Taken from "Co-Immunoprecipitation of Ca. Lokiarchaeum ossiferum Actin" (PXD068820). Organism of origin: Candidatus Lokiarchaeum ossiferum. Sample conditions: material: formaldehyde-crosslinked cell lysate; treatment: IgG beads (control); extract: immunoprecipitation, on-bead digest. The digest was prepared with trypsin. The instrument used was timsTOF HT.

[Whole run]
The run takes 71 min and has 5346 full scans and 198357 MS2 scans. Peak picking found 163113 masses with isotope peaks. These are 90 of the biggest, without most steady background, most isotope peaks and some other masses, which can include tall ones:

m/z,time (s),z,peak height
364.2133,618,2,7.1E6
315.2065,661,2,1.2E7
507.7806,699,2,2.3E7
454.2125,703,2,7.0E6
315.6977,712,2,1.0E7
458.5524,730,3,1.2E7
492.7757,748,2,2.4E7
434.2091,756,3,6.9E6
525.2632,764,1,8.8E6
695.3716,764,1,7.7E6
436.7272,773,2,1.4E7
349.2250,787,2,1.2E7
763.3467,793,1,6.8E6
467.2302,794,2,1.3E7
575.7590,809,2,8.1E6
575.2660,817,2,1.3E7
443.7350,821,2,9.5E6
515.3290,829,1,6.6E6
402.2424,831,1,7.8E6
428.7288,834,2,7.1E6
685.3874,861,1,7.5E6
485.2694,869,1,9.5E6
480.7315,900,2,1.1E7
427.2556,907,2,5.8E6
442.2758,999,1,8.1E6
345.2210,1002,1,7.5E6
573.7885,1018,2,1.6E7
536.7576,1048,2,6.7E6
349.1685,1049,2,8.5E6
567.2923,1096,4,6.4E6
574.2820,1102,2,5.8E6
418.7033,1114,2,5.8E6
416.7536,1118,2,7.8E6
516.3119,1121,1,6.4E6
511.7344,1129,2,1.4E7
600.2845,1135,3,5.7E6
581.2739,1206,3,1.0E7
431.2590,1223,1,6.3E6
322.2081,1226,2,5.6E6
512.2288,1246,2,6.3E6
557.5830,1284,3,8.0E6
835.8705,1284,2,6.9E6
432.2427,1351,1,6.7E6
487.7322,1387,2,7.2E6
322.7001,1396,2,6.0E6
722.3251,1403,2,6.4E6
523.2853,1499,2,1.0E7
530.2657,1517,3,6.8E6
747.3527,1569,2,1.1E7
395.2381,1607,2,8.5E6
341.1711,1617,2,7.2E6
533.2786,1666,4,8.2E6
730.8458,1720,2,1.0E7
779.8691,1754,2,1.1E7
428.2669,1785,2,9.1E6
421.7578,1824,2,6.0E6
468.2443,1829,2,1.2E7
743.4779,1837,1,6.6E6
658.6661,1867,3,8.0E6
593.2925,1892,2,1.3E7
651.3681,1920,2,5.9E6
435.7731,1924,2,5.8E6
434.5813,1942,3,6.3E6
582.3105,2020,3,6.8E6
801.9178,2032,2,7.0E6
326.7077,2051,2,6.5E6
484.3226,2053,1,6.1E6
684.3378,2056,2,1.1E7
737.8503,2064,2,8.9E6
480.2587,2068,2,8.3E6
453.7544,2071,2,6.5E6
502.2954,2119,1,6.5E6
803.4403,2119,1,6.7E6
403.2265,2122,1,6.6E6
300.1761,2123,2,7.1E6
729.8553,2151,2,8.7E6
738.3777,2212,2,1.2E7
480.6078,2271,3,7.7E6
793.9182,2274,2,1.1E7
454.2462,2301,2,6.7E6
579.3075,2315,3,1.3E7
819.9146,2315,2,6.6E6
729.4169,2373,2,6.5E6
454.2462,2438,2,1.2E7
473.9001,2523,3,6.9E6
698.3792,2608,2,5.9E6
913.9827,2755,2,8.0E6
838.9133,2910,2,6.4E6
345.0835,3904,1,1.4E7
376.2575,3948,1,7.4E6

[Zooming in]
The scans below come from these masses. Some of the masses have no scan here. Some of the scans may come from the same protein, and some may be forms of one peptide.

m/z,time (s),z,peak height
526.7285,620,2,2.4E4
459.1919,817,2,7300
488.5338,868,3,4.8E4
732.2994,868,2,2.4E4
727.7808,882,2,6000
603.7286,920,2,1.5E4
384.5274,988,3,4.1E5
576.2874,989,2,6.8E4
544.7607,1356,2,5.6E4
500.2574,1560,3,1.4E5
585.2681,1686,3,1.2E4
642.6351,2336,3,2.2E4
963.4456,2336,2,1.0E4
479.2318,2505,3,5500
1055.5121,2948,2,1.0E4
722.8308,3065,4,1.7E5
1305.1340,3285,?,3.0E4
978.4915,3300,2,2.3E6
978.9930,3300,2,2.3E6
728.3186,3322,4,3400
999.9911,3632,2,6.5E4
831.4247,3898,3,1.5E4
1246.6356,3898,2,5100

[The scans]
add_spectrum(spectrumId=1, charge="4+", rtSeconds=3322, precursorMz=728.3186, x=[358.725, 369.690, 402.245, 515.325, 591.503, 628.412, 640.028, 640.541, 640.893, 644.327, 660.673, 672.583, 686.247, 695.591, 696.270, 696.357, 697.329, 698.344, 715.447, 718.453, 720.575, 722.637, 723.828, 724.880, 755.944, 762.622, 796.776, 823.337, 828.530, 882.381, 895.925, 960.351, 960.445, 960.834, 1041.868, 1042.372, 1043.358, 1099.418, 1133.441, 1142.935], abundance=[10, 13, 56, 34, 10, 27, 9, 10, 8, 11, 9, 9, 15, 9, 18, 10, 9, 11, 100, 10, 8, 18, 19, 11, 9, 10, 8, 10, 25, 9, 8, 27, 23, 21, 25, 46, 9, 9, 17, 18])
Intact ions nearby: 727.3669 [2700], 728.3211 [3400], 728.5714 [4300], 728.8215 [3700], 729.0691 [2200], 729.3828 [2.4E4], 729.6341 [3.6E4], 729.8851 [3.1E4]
Assigned peaks:
mz,ion
402.245,y3 +LNR
515.325,y4 +I
628.412,y5 +L
715.447,y6 +S
828.530,y7 +L
1041.868,b16^2
1042.372,b16^2 iso1
Candidate sequences:
1. C[Carbamidomethyl]C[Carbamidomethyl]TKPESERMPC[Carbamidomethyl]TEDYLSLILNR and a calcium ion in place of two protons (+37.947 Da), position not fixed by the fragments | 40%
Source protein: Albumin (ALB, P02769, Bos taurus), a common contaminant, if the peptide is right

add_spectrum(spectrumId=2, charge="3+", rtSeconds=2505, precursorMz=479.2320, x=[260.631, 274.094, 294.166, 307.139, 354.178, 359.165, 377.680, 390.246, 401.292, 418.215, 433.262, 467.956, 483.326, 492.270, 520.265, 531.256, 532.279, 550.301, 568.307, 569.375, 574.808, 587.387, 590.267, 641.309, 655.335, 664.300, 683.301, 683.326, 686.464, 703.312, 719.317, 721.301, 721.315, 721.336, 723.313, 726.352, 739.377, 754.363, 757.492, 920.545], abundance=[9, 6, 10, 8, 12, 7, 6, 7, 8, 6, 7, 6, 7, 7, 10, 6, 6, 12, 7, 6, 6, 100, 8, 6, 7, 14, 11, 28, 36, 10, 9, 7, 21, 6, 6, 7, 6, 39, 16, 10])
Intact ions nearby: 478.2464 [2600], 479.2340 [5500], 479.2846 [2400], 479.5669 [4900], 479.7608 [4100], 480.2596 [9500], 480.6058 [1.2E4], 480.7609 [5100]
Assigned peaks:
mz,ion
307.139,y2 +C[Carbamidomethyl]K
664.300,y5 +DEL
721.315,y6 +G
354.178,b3 +SLH[Oxidation]
568.307,b5 +TL
531.256,y4-H2O
703.312,y6-H2O
550.301,b5-H2O
Candidate sequences:
1. SLH[Oxidation]TLFGDELC[Carbamidomethyl]K | 40%
Source protein: Albumin (ALB, P02769, Bos taurus), a common contaminant, if the peptide is right

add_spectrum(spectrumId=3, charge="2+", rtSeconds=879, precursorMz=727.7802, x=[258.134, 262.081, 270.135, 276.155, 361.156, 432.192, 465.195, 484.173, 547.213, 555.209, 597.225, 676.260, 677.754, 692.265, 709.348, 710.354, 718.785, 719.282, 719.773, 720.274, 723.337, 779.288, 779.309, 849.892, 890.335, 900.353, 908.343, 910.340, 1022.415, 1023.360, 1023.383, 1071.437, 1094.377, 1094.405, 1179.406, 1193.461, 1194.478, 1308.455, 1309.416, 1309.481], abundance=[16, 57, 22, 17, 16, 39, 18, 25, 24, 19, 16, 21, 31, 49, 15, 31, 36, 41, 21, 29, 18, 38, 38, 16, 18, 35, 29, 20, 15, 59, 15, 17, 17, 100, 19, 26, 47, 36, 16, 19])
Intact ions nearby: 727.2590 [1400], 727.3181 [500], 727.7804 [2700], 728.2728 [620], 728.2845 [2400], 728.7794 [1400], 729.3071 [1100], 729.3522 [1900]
Assigned peaks:
mz,ion
276.155,y2 +EK
484.173,y4 +GC[Trioxidation]
555.209,y5 +A
692.265,y6 +H
779.309,y7 +S
908.343,y8 +E
1023.360,y9 +D
1094.405,y10 +A
1193.461,y11 +V
262.081,b2 +TC[Carbamidomethyl]
361.156,b3 +V
432.192,b4 +A
547.213,b5 +D
676.260,b6 +E
900.353,b8 +SH
1179.406,b11 +AGC[Trioxidation]
1308.455,b12 +E
890.335,y8-H2O
718.785,precursor-H2O^2
719.282,precursor-H2O^2 iso1
Candidate sequences:
1. TC[Carbamidomethyl]VADESHAGC[Trioxidation]EK | 90%
Source protein: Albumin (ALB, P02769, Bos taurus), a common contaminant

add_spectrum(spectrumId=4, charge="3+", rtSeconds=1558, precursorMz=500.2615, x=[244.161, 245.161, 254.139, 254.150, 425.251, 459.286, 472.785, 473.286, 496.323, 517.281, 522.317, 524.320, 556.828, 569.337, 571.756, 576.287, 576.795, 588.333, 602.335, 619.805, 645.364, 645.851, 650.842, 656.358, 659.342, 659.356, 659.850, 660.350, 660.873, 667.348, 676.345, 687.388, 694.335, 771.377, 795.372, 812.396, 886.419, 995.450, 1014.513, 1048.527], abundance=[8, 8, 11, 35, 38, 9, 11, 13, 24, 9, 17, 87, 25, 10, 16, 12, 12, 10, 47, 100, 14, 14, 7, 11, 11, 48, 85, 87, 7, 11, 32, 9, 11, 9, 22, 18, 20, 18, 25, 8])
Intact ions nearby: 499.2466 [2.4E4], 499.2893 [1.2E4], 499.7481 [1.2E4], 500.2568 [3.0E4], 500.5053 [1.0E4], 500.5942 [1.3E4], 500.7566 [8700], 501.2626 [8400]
Assigned peaks:
mz,ion
244.161,y2 +PK
569.337,y5 +PDL
656.358,y6 +S
771.377,y7 +D
886.419,y8 +D
1014.513,y9 +K
576.287,y10^2 +H
619.805,y11^2 +S
676.345,y12^2 +L
571.756,b10^2
667.348,y12-H2O^2
Candidate sequences:
1. FLSHKDDSPDLPK | 99%
Source protein: Albumin (ALB, P02769, Bos taurus), a common contaminant

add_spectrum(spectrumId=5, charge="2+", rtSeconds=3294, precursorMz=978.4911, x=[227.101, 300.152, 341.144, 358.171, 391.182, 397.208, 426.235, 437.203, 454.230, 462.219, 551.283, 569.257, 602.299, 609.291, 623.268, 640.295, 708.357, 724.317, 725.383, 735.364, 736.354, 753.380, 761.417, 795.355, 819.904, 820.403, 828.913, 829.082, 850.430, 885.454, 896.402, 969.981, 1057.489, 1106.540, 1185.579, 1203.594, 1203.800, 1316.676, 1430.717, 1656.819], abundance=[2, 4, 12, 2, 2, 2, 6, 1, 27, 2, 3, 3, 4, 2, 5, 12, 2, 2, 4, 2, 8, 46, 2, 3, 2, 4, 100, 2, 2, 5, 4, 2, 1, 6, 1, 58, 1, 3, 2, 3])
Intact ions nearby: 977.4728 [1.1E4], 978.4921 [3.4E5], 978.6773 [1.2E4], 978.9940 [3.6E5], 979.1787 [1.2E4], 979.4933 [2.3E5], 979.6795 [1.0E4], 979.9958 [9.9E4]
Assigned peaks:
mz,ion
391.182,y3 +EDK
462.219,y4 +A
609.291,y5 +F
724.317,y6 +D
795.355,y7 +A
896.402,y8 +T
1106.540,y10 +PL
1203.594,y11 +P
602.299,y11^2
1316.676,y12 +L
1430.717,y13 +N
1656.819,y15 +PE
828.913,y15^2
885.454,y16^2 +I
300.152,b3 +DAI
397.208,b4 +P
640.295,b6 +EN
753.380,b7 +L
850.430,b8 +P
1185.579,y11-H2O
819.904,y15-H2O^2
820.403,y15-NH3^2
623.268,b6-NH3
735.364,b7-H2O
736.354,b7-NH3
725.383,a7
969.981,precursor-NH3^2
341.144,int. PEN
454.230,int. IPEN
551.283,int. PENLP
Candidate sequences:
1. DAIPENLPPLTADFAEDK | 99%
Source protein: Albumin (ALB, P02769, Bos taurus), a common contaminant

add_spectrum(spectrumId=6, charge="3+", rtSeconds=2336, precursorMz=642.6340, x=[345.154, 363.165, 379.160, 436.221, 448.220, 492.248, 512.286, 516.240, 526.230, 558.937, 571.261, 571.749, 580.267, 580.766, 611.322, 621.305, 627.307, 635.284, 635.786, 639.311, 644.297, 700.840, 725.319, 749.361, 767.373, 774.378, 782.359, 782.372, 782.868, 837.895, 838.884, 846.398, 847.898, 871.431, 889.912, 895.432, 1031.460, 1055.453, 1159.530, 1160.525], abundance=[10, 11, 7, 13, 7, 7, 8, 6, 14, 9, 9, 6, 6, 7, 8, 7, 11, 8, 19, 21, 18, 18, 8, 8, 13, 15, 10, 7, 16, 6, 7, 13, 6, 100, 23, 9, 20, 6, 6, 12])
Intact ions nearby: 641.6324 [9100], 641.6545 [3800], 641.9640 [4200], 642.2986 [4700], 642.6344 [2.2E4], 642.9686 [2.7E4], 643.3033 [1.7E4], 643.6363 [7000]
Assigned peaks:
mz,ion
512.286,y4
627.307,y5 +D
774.378,y6 +F
871.431,y7 +P
436.221,y7^2
1031.460,y8 +C[Carbamidomethyl]
516.240,y8^2
1159.530,y9 +Q
580.267,y9^2
644.297,y10^2 +Q
700.840,y11^2 +L
782.372,y12^2 +Y
846.398,y13^2 +Q
889.912,y14^2 +S
363.165,b3 +FSQ
526.230,b4 +Y
639.311,b5 +L
767.373,b6 +Q
895.432,b7 +Q
1055.453,b8 +C[Carbamidomethyl]
571.261,y9-H2O^2
571.749,y9-NH3^2
635.284,y10-H2O^2
635.786,y10-NH3^2
837.895,y13-NH3^2
345.154,b3-H2O
621.305,b5-H2O
749.361,b6-H2O
611.322,a5
379.160,int. SQY
492.248,int. SQYL
580.766,y9^2 iso1
Candidate sequences:
1. FSQYLQQC[Carbamidomethyl]PFDEHVK | 99%
Source protein: Albumin (ALB, P02769, Bos taurus), a common contaminant

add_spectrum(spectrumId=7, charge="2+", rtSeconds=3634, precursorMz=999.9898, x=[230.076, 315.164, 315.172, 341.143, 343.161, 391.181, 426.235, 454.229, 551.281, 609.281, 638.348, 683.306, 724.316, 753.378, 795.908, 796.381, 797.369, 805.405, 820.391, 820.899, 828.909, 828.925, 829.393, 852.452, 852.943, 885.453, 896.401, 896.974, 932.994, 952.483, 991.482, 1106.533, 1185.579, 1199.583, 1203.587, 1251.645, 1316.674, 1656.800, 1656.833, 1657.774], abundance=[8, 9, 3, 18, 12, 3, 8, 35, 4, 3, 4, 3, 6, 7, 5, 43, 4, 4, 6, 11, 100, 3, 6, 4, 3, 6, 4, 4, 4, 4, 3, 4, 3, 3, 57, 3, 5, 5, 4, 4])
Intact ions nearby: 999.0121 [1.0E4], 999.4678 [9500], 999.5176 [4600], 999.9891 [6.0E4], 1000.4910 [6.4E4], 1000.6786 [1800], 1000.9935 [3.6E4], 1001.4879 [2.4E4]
Against scan 5, this peptide measures about 43.00 Da heavier. Shared peaks include that scan's y6, y8, y10, y11, y12, y15, y15^2 and y16^2. Moved by the same mass: scan 5's b6 to 683.306, b7 to 796.381.
Assigned peaks:
mz,ion
391.181,y3 +EDK
609.281,y5 +FA
724.316,y6 +D
896.401,y8 +TA
1106.533,y10 +PL
1203.587,y11 +P
1316.674,y12 +L
1656.800,y15 +PEN
828.909,y15^2
885.453,y16^2 +I
230.076,b2 +[Carbamyl]-DA
343.161,b3 +I
683.306,b6 +PEN
796.381,b7 +L
1185.579,y11-H2O
820.391,y15-NH3^2
315.164,a3
991.482,precursor-NH3^2
341.143,int. PEN
454.229,int. IPEN
551.281,int. PENLP
820.899,y15-NH3^2 iso1
Candidate sequences:
1. [Carbamyl]-DAIPENLPPLTADFAEDK | 80%
Source protein: Albumin (ALB, P02769, Bos taurus), a common contaminant, if the peptide is right

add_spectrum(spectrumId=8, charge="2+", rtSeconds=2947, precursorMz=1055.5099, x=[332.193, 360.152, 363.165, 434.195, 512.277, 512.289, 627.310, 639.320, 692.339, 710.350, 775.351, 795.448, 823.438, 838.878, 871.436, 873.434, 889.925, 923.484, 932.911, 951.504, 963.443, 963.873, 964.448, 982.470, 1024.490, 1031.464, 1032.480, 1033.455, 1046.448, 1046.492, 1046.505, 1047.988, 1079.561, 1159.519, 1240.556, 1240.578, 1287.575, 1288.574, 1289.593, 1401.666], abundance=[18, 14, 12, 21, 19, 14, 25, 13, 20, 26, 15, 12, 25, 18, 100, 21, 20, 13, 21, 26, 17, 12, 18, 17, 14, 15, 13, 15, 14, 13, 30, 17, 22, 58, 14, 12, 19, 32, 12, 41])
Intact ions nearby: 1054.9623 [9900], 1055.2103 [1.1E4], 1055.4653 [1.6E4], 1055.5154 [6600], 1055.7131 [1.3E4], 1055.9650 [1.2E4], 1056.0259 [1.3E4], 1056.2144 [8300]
Against scan 6, this peptide measures about 184.13 Da heavier. The peaks in common include that scan's y4, y5, y7, y8, y9 and y14^2. Moved by the same mass: scan 6's b4 to 710.350 (b6 here), b5 to 823.438 (b7 here), b6 to 951.504 (b8 here), b7 to 1079.561 (b9 here).
Assigned peaks:
mz,ion
512.277,y4
627.310,y5 +D
871.436,y7 +PF
1031.464,y8 +C[Carbamidomethyl]
1159.519,y9 +Q
1287.575,y10 +Q
889.925,y14^2
963.443,y15^2 +F
332.193,b3 +IAF
710.350,b6 +SQY
823.438,b7 +L
951.504,b8 +Q
1079.561,b9 +Q
932.911,b15^2
982.470,b16^2 +V
692.339,b6-H2O
1046.505,precursor-H2O^2
363.165,int. FSQ
Candidate sequences:
1. IAFSQYLQQC[Carbamidomethyl]PFDEHVK | 99%
Source protein: Albumin (ALB, P02769, Bos taurus), a common contaminant

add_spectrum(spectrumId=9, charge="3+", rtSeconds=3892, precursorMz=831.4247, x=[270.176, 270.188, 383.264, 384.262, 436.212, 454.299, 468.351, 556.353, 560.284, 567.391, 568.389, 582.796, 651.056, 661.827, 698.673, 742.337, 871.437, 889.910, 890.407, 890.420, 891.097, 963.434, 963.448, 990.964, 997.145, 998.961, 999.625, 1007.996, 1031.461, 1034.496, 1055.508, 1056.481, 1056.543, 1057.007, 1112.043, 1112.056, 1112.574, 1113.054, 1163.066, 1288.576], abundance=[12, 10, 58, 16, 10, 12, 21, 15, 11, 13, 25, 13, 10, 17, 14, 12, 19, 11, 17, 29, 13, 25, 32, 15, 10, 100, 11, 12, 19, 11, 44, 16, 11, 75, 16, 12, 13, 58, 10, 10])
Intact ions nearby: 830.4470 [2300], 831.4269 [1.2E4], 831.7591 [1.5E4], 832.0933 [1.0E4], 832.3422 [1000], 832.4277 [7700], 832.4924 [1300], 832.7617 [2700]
Compared with scan 8, the neutral mass is about 382.25 Da heavier. The peaks in common include scan 8's y7, y8, y14^2 and y15^2.
Assigned peaks:
mz,ion
871.437,y7
436.212,y7^2
1031.461,y8 +C[Carbamidomethyl]
889.910,y14^2
963.448,y15^2 +F
998.961,y16^2 +A
1055.508,y17^2 +I
1112.043,y18^2 +L
270.176,b3 +GLV
383.264,b4 +L
567.391,b6 +IA
890.407,y14^2 iso1
Candidate sequences:
1. GLVLIAFSQYLQQC[Carbamidomethyl]PFDEHVK | 90%
Source protein: Albumin (ALB, P02769, Bos taurus), a common contaminant

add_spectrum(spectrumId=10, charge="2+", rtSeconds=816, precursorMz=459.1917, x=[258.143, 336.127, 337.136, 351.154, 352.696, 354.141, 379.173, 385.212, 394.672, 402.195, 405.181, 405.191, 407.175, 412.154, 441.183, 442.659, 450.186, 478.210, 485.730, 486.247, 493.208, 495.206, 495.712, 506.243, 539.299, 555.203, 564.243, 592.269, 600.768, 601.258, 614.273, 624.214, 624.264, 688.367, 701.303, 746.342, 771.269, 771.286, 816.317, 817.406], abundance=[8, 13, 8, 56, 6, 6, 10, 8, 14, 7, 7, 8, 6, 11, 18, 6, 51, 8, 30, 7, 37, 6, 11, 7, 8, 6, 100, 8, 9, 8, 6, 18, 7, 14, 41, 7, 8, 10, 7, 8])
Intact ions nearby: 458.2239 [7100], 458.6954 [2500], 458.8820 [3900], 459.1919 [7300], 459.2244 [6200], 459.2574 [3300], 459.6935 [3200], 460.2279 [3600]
Assigned peaks:
mz,ion
493.208,y4
564.243,y5 +A
701.303,y6 +H
351.154,y6^2
394.672,y7^2 +S
354.141,b3 +ESH
771.269,b7
258.143,y2-H2O
336.127,b3-H2O
624.214,b6-H2O
450.186,precursor-H2O^2
Candidate sequences:
1. ESHAGC[Carbamidomethyl]EK | 99%
Source protein: Albumin (ALB, P02769, Bos taurus), a common contaminant

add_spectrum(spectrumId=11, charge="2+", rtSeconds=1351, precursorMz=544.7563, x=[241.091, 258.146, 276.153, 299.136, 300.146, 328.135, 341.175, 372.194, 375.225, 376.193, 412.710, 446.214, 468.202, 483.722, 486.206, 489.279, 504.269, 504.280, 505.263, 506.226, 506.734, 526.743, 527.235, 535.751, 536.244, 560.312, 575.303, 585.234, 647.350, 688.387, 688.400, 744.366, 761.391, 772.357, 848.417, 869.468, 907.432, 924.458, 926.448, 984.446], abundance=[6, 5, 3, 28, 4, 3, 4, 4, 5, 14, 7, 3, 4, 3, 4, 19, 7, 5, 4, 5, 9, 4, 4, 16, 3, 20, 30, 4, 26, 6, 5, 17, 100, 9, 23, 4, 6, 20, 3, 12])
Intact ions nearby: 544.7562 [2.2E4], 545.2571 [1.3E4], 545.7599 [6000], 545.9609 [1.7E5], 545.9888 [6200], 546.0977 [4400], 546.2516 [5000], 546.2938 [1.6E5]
Assigned peaks:
mz,ion
276.153,y2 +EK
375.225,y3 +V
504.269,y4 +E
575.303,y5 +A
688.387,y6 +I
848.417,y7 +C[Carbamidomethyl]
241.091,b2 +SH[Oxidation]
585.234,b5 +C[Carbamidomethyl]IA
258.146,y2-H2O
984.446,y8-NH3
535.751,precursor-H2O^2
536.244,precursor-NH3^2
Candidate sequences:
1. SH[Oxidation]C[Carbamidomethyl]IAEVEK | 75%
Source protein: Albumin (ALB, P02769, Bos taurus), a common contaminant, if the peptide is right

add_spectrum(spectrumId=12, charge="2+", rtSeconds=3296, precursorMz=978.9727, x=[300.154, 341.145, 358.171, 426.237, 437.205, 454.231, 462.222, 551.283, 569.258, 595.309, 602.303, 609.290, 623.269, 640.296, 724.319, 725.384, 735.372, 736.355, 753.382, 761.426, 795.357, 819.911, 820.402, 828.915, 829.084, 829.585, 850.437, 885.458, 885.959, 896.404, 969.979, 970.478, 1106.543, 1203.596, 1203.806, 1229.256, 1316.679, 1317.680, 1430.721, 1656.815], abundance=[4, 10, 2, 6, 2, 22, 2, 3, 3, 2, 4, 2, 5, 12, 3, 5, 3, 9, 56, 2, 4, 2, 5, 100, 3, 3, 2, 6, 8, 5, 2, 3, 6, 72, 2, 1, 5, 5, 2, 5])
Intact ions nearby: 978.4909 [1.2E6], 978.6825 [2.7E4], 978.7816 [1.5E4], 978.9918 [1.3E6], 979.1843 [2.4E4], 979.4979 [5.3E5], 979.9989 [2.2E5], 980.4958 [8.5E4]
Assigned peaks:
mz,ion
462.222,y4
609.290,y5 +F
724.319,y6 +D
795.357,y7 +A
896.404,y8 +T
1106.543,y10 +PL
1203.596,y11 +P
602.303,y11^2
1316.679,y12 +L
1430.721,y13 +N
1656.815,y15 +PE
828.915,y15^2
885.458,y16^2 +I
300.154,b3 +DAI
640.296,b6 +PEN
753.382,b7 +L
850.437,b8 +P
819.911,y15-H2O^2
820.402,y15-NH3^2
623.269,b6-NH3
735.372,b7-H2O
736.355,b7-NH3
725.384,a7
969.979,precursor-NH3^2
341.145,int. PEN
454.231,int. IPEN
551.283,int. PENLP
595.309,int. PPLTAD
885.959,y16^2 iso1
970.478,precursor-NH3^2 iso1
1317.680,y12 iso1
Candidate sequences:
1. DAIPENLPPLTADFAEDK picked at isotope +1 | 90%
Source protein: Albumin (ALB, P02769, Bos taurus), a common contaminant

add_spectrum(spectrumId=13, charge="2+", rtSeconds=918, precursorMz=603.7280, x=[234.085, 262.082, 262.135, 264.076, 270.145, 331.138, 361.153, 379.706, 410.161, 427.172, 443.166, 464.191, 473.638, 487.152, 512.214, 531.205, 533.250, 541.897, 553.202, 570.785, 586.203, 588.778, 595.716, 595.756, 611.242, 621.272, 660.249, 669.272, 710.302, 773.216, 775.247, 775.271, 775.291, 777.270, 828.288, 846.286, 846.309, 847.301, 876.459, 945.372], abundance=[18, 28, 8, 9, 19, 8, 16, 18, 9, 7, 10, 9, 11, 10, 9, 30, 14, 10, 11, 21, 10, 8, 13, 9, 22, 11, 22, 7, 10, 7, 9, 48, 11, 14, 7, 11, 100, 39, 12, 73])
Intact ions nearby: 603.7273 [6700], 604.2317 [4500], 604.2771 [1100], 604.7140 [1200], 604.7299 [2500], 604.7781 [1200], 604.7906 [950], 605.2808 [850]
Compared with scan 3, the neutral mass is about 248.10 Da lighter. Recurring here: scan 3's b2 and b3. Shifted by that mass: scan 3's y7 to 531.205 (y5 here), y8 to 660.249 (y6 here), y9 to 775.271 (y7 here), y10 to 846.309 (y8 here), y11 to 945.372 (y9 here).
Assigned peaks:
mz,ion
531.205,y5
660.249,y6 +E
775.271,y7 +D
846.309,y8 +A
945.372,y9 +V
553.202,y10^2 +C[Carbamidomethyl]
262.082,b2 +TC[Carbamidomethyl]
361.153,b3 +V
828.288,y8-H2O
464.191,y9-H2O^2
Candidate sequences:
1. TC[Carbamidomethyl]VADESHAGC[Carbamidomethyl] | 99%
Source protein: Albumin (ALB, P02769, Bos taurus), a common contaminant

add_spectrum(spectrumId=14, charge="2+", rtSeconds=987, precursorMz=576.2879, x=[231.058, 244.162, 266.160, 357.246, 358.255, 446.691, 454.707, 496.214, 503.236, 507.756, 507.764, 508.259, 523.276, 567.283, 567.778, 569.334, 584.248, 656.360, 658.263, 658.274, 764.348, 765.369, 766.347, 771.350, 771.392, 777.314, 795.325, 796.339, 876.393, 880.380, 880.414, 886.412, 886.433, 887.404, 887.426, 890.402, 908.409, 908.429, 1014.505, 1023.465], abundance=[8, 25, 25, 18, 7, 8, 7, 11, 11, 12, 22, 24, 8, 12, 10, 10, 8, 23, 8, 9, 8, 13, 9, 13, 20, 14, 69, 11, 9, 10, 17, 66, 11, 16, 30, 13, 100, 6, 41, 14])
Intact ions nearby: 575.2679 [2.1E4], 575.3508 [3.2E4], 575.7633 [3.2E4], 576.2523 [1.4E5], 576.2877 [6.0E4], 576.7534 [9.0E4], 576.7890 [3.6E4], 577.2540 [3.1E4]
Against scan 4, this peptide measures about 347.20 Da lighter. Shared peaks include that scan's y2, y5, y6, y7, y8 and y9.
Assigned peaks:
mz,ion
244.162,y2 +PK
357.246,y3 +L
569.334,y5 +PD
656.360,y6 +S
771.392,y7 +D
886.412,y8 +D
1014.505,y9 +K
507.756,y9^2
266.160,b2 +HK
496.214,b4 +DD
795.325,b7 +SPD
908.409,b8 +L
454.707,b8^2
503.236,b9^2 +P
777.314,b7-H2O
890.402,b8-H2O
880.414,a8
567.283,precursor-H2O^2
567.778,precursor-NH3^2
231.058,int. DD
Candidate sequences:
1. HKDDSPDLPK | 99%
Source protein: Albumin (ALB, P02769, Bos taurus), a common contaminant

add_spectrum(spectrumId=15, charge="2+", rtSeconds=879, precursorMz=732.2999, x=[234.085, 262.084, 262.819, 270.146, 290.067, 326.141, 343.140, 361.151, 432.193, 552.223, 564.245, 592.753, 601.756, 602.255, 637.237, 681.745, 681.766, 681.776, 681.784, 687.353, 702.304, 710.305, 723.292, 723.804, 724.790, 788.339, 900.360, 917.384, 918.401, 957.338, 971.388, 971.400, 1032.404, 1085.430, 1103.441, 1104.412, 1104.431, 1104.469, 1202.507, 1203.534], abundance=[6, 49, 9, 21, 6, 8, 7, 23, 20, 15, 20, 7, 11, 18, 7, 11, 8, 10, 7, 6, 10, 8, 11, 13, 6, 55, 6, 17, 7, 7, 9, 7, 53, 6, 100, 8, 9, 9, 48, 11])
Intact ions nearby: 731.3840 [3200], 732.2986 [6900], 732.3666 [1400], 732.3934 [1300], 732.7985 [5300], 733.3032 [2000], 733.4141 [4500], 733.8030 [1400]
Relative to scan 3, the neutral mass is about 9.04 Da heavier. The peaks in common include that scan's b2, b3, b4 and b8. Moved by the same mass: scan 3's y5 to 564.245, y7 to 788.339, y8 to 917.384, y9 to 1032.404, y10 to 1103.441.
Assigned peaks:
mz,ion
564.245,y5
788.339,y7 +SH
917.384,y8 +E
1032.404,y9 +D
1103.441,y10 +A
552.223,y10^2
1202.507,y11 +V
601.756,y11^2
681.776,y12^2 +C[Carbamidomethyl]
262.084,b2 +TC[Carbamidomethyl]
361.151,b3 +V
432.193,b4 +A
900.360,b8
971.388,b9 +A
1085.430,y10-H2O
592.753,y11-H2O^2
343.140,b3-H2O
723.292,precursor-H2O^2
Candidate sequences:
1. TC[Carbamidomethyl]VADESHAGC[Carbamidomethyl]EK | 99%
Source protein: Albumin (ALB, P02769, Bos taurus), a common contaminant

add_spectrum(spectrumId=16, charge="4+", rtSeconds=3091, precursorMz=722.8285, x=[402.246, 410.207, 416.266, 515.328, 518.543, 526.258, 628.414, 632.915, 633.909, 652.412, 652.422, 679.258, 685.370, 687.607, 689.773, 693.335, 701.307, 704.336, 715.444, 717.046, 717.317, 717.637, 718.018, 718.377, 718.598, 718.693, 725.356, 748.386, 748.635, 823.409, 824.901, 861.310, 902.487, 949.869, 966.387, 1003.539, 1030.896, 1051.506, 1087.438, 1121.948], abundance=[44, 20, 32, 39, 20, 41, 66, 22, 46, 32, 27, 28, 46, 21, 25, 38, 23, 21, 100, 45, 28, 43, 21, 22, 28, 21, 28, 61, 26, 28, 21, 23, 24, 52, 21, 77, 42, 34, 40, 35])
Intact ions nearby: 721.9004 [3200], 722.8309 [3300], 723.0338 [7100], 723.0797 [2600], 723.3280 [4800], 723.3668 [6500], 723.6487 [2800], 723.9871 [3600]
Assigned peaks:
mz,ion
402.246,y3 +LNR
515.328,y4 +I
628.414,y5 +L
715.444,y6 +S
1030.896,b16^2
1087.438,b17^2 +L
1121.948,b18-H2O^2
Candidate sequences:
1. C[Carbamidomethyl]C[Carbamidomethyl]TKPESERM[Oxidation]PC[Carbamidomethyl]TEDYLSLILNR | 25%
2. C[Carbamidomethyl]C[Carbamidomethyl]TKP[Oxidation]ESERMPC[Carbamidomethyl]TEDYLSLILNR | 5%
3. C[Carbamidomethyl]C[Carbamidomethyl]TKPESERMP[Oxidation]C[Carbamidomethyl]TEDYLSLILNR | 5%
Source protein: Albumin (ALB, P02769, Bos taurus), a common contaminant, if the peptide is right

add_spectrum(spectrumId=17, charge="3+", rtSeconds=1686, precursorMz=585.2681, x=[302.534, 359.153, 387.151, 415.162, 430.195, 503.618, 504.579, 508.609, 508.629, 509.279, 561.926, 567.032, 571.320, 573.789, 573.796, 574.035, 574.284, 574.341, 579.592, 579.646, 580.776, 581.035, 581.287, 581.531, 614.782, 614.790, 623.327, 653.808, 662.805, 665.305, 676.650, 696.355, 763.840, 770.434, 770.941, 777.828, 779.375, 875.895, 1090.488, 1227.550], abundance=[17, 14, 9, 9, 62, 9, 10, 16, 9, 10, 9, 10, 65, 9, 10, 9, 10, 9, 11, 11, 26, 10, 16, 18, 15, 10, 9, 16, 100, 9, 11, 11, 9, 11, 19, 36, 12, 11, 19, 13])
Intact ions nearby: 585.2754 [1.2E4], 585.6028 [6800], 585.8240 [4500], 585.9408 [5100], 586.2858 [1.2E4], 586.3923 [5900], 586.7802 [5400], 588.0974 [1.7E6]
Assigned peaks:
mz,ion
696.355,y6
1090.488,y9 +AC[Carbamidomethyl]Y
1227.550,y10 +H
662.805,y11^2 +P
777.828,y13^2 +DD
430.195,b4
653.808,y11-H2O^2
579.592,precursor-NH3^3
Candidate sequences:
1. AKDDPHAC[Carbamidomethyl]YSTVFDK | 90%
Source protein: Albumin (ALB, P02769, Bos taurus), a common contaminant

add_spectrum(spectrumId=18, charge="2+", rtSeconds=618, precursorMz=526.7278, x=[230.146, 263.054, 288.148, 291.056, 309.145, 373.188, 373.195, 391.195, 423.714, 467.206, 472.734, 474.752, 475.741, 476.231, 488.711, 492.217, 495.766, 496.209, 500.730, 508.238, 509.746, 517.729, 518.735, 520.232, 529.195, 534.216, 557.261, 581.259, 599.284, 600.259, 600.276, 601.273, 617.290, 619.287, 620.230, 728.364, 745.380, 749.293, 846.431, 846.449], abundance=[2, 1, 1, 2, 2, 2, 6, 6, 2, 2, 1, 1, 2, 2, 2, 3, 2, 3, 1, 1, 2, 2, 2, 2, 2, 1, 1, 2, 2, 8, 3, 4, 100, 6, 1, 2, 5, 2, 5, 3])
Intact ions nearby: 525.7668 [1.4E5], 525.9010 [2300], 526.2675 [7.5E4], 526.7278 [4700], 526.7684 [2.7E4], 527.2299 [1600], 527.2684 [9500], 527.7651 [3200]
Assigned peaks:
mz,ion
391.195,y3 +SER
520.232,y4 +E
617.290,y5 +P
309.145,y5^2
745.380,y6 +K
373.195,y6^2
846.431,y7 +T
423.714,y7^2
749.293,b7
373.188,y3-H2O
599.284,y5-H2O
600.259,y5-NH3
728.364,y6-NH3
517.729,precursor-H2O^2
Candidate sequences:
1. CCTKPESER | 99%
Source protein: Albumin (ALB, P02769, Bos taurus), a common contaminant

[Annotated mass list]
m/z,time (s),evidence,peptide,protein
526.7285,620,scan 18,CCTKPESER,"ALB of Bos taurus, a contaminant"
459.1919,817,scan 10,ESHAGC[Carbamidomethyl]EK,"ALB of Bos taurus, a contaminant"
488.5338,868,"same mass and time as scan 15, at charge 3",TC[Carbamidomethyl]VADESHAGC[Carbamidomethyl]EK,"ALB of Bos taurus, a contaminant"
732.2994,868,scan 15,TC[Carbamidomethyl]VADESHAGC[Carbamidomethyl]EK,"ALB of Bos taurus, a contaminant"
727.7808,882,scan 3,TC[Carbamidomethyl]VADESHAGC[Trioxidation]EK,"ALB of Bos taurus, a contaminant"
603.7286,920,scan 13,TC[Carbamidomethyl]VADESHAGC[Carbamidomethyl],"ALB of Bos taurus, a contaminant"
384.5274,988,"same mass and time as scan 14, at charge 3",HKDDSPDLPK,"ALB of Bos taurus, a contaminant"
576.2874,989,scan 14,HKDDSPDLPK,"ALB of Bos taurus, a contaminant"
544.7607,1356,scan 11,SH[Oxidation]C[Carbamidomethyl]IAEVEK (uncertain),"ALB of Bos taurus, a contaminant, if the peptide is right"
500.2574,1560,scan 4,FLSHKDDSPDLPK,"ALB of Bos taurus, a contaminant"
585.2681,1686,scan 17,AKDDPHAC[Carbamidomethyl]YSTVFDK,"ALB of Bos taurus, a contaminant"
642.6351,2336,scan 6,FSQYLQQC[Carbamidomethyl]PFDEHVK,"ALB of Bos taurus, a contaminant"
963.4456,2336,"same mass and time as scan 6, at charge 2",FSQYLQQC[Carbamidomethyl]PFDEHVK,"ALB of Bos taurus, a contaminant"
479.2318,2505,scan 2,SLH[Oxidation]TLFGDELC[Carbamidomethyl]K (only a guess),"ALB of Bos taurus, a contaminant, if the peptide is right"
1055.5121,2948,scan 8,IAFSQYLQQC[Carbamidomethyl]PFDEHVK,"ALB of Bos taurus, a contaminant"
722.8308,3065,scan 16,C[Carbamidomethyl]C[Carbamidomethyl]TKPESERM[Oxidation]PC[Carbamidomethyl]TEDYLSLILNR (only a guess),"ALB of Bos taurus, a contaminant, if the peptide is right"
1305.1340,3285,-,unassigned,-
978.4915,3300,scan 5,DAIPENLPPLTADFAEDK,"ALB of Bos taurus, a contaminant"
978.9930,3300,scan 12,DAIPENLPPLTADFAEDK picked at isotope +1,"ALB of Bos taurus, a contaminant"
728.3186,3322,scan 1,C[Carbamidomethyl]C[Carbamidomethyl]TKPESERMPC[Carbamidomethyl]TEDYLSLILNR with a calcium ion in place of two protons (+37.947 Da); the site is not settled (only a guess),"ALB of Bos taurus, a contaminant, if the peptide is right"
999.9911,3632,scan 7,[Carbamyl]-DAIPENLPPLTADFAEDK (uncertain),"ALB of Bos taurus, a contaminant, if the peptide is right"
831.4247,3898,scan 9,GLVLIAFSQYLQQC[Carbamidomethyl]PFDEHVK,"ALB of Bos taurus, a contaminant"
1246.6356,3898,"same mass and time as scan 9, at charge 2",GLVLIAFSQYLQQC[Carbamidomethyl]PFDEHVK,"ALB of Bos taurus, a contaminant"

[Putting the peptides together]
- Scans 3, 4, 5, 6, 8, 9, 10, 12, 13, 14, 15, 17 and 18: 11 peptides of Albumin (ALB, P02769, Bos taurus), a common contaminant. These scans cover residues 45-65, 76-88, 126-138, 319-336, 385-399 and 460-468 of its 607 residues. Scans 1, 2, 7, 11 and 16 may belong here too.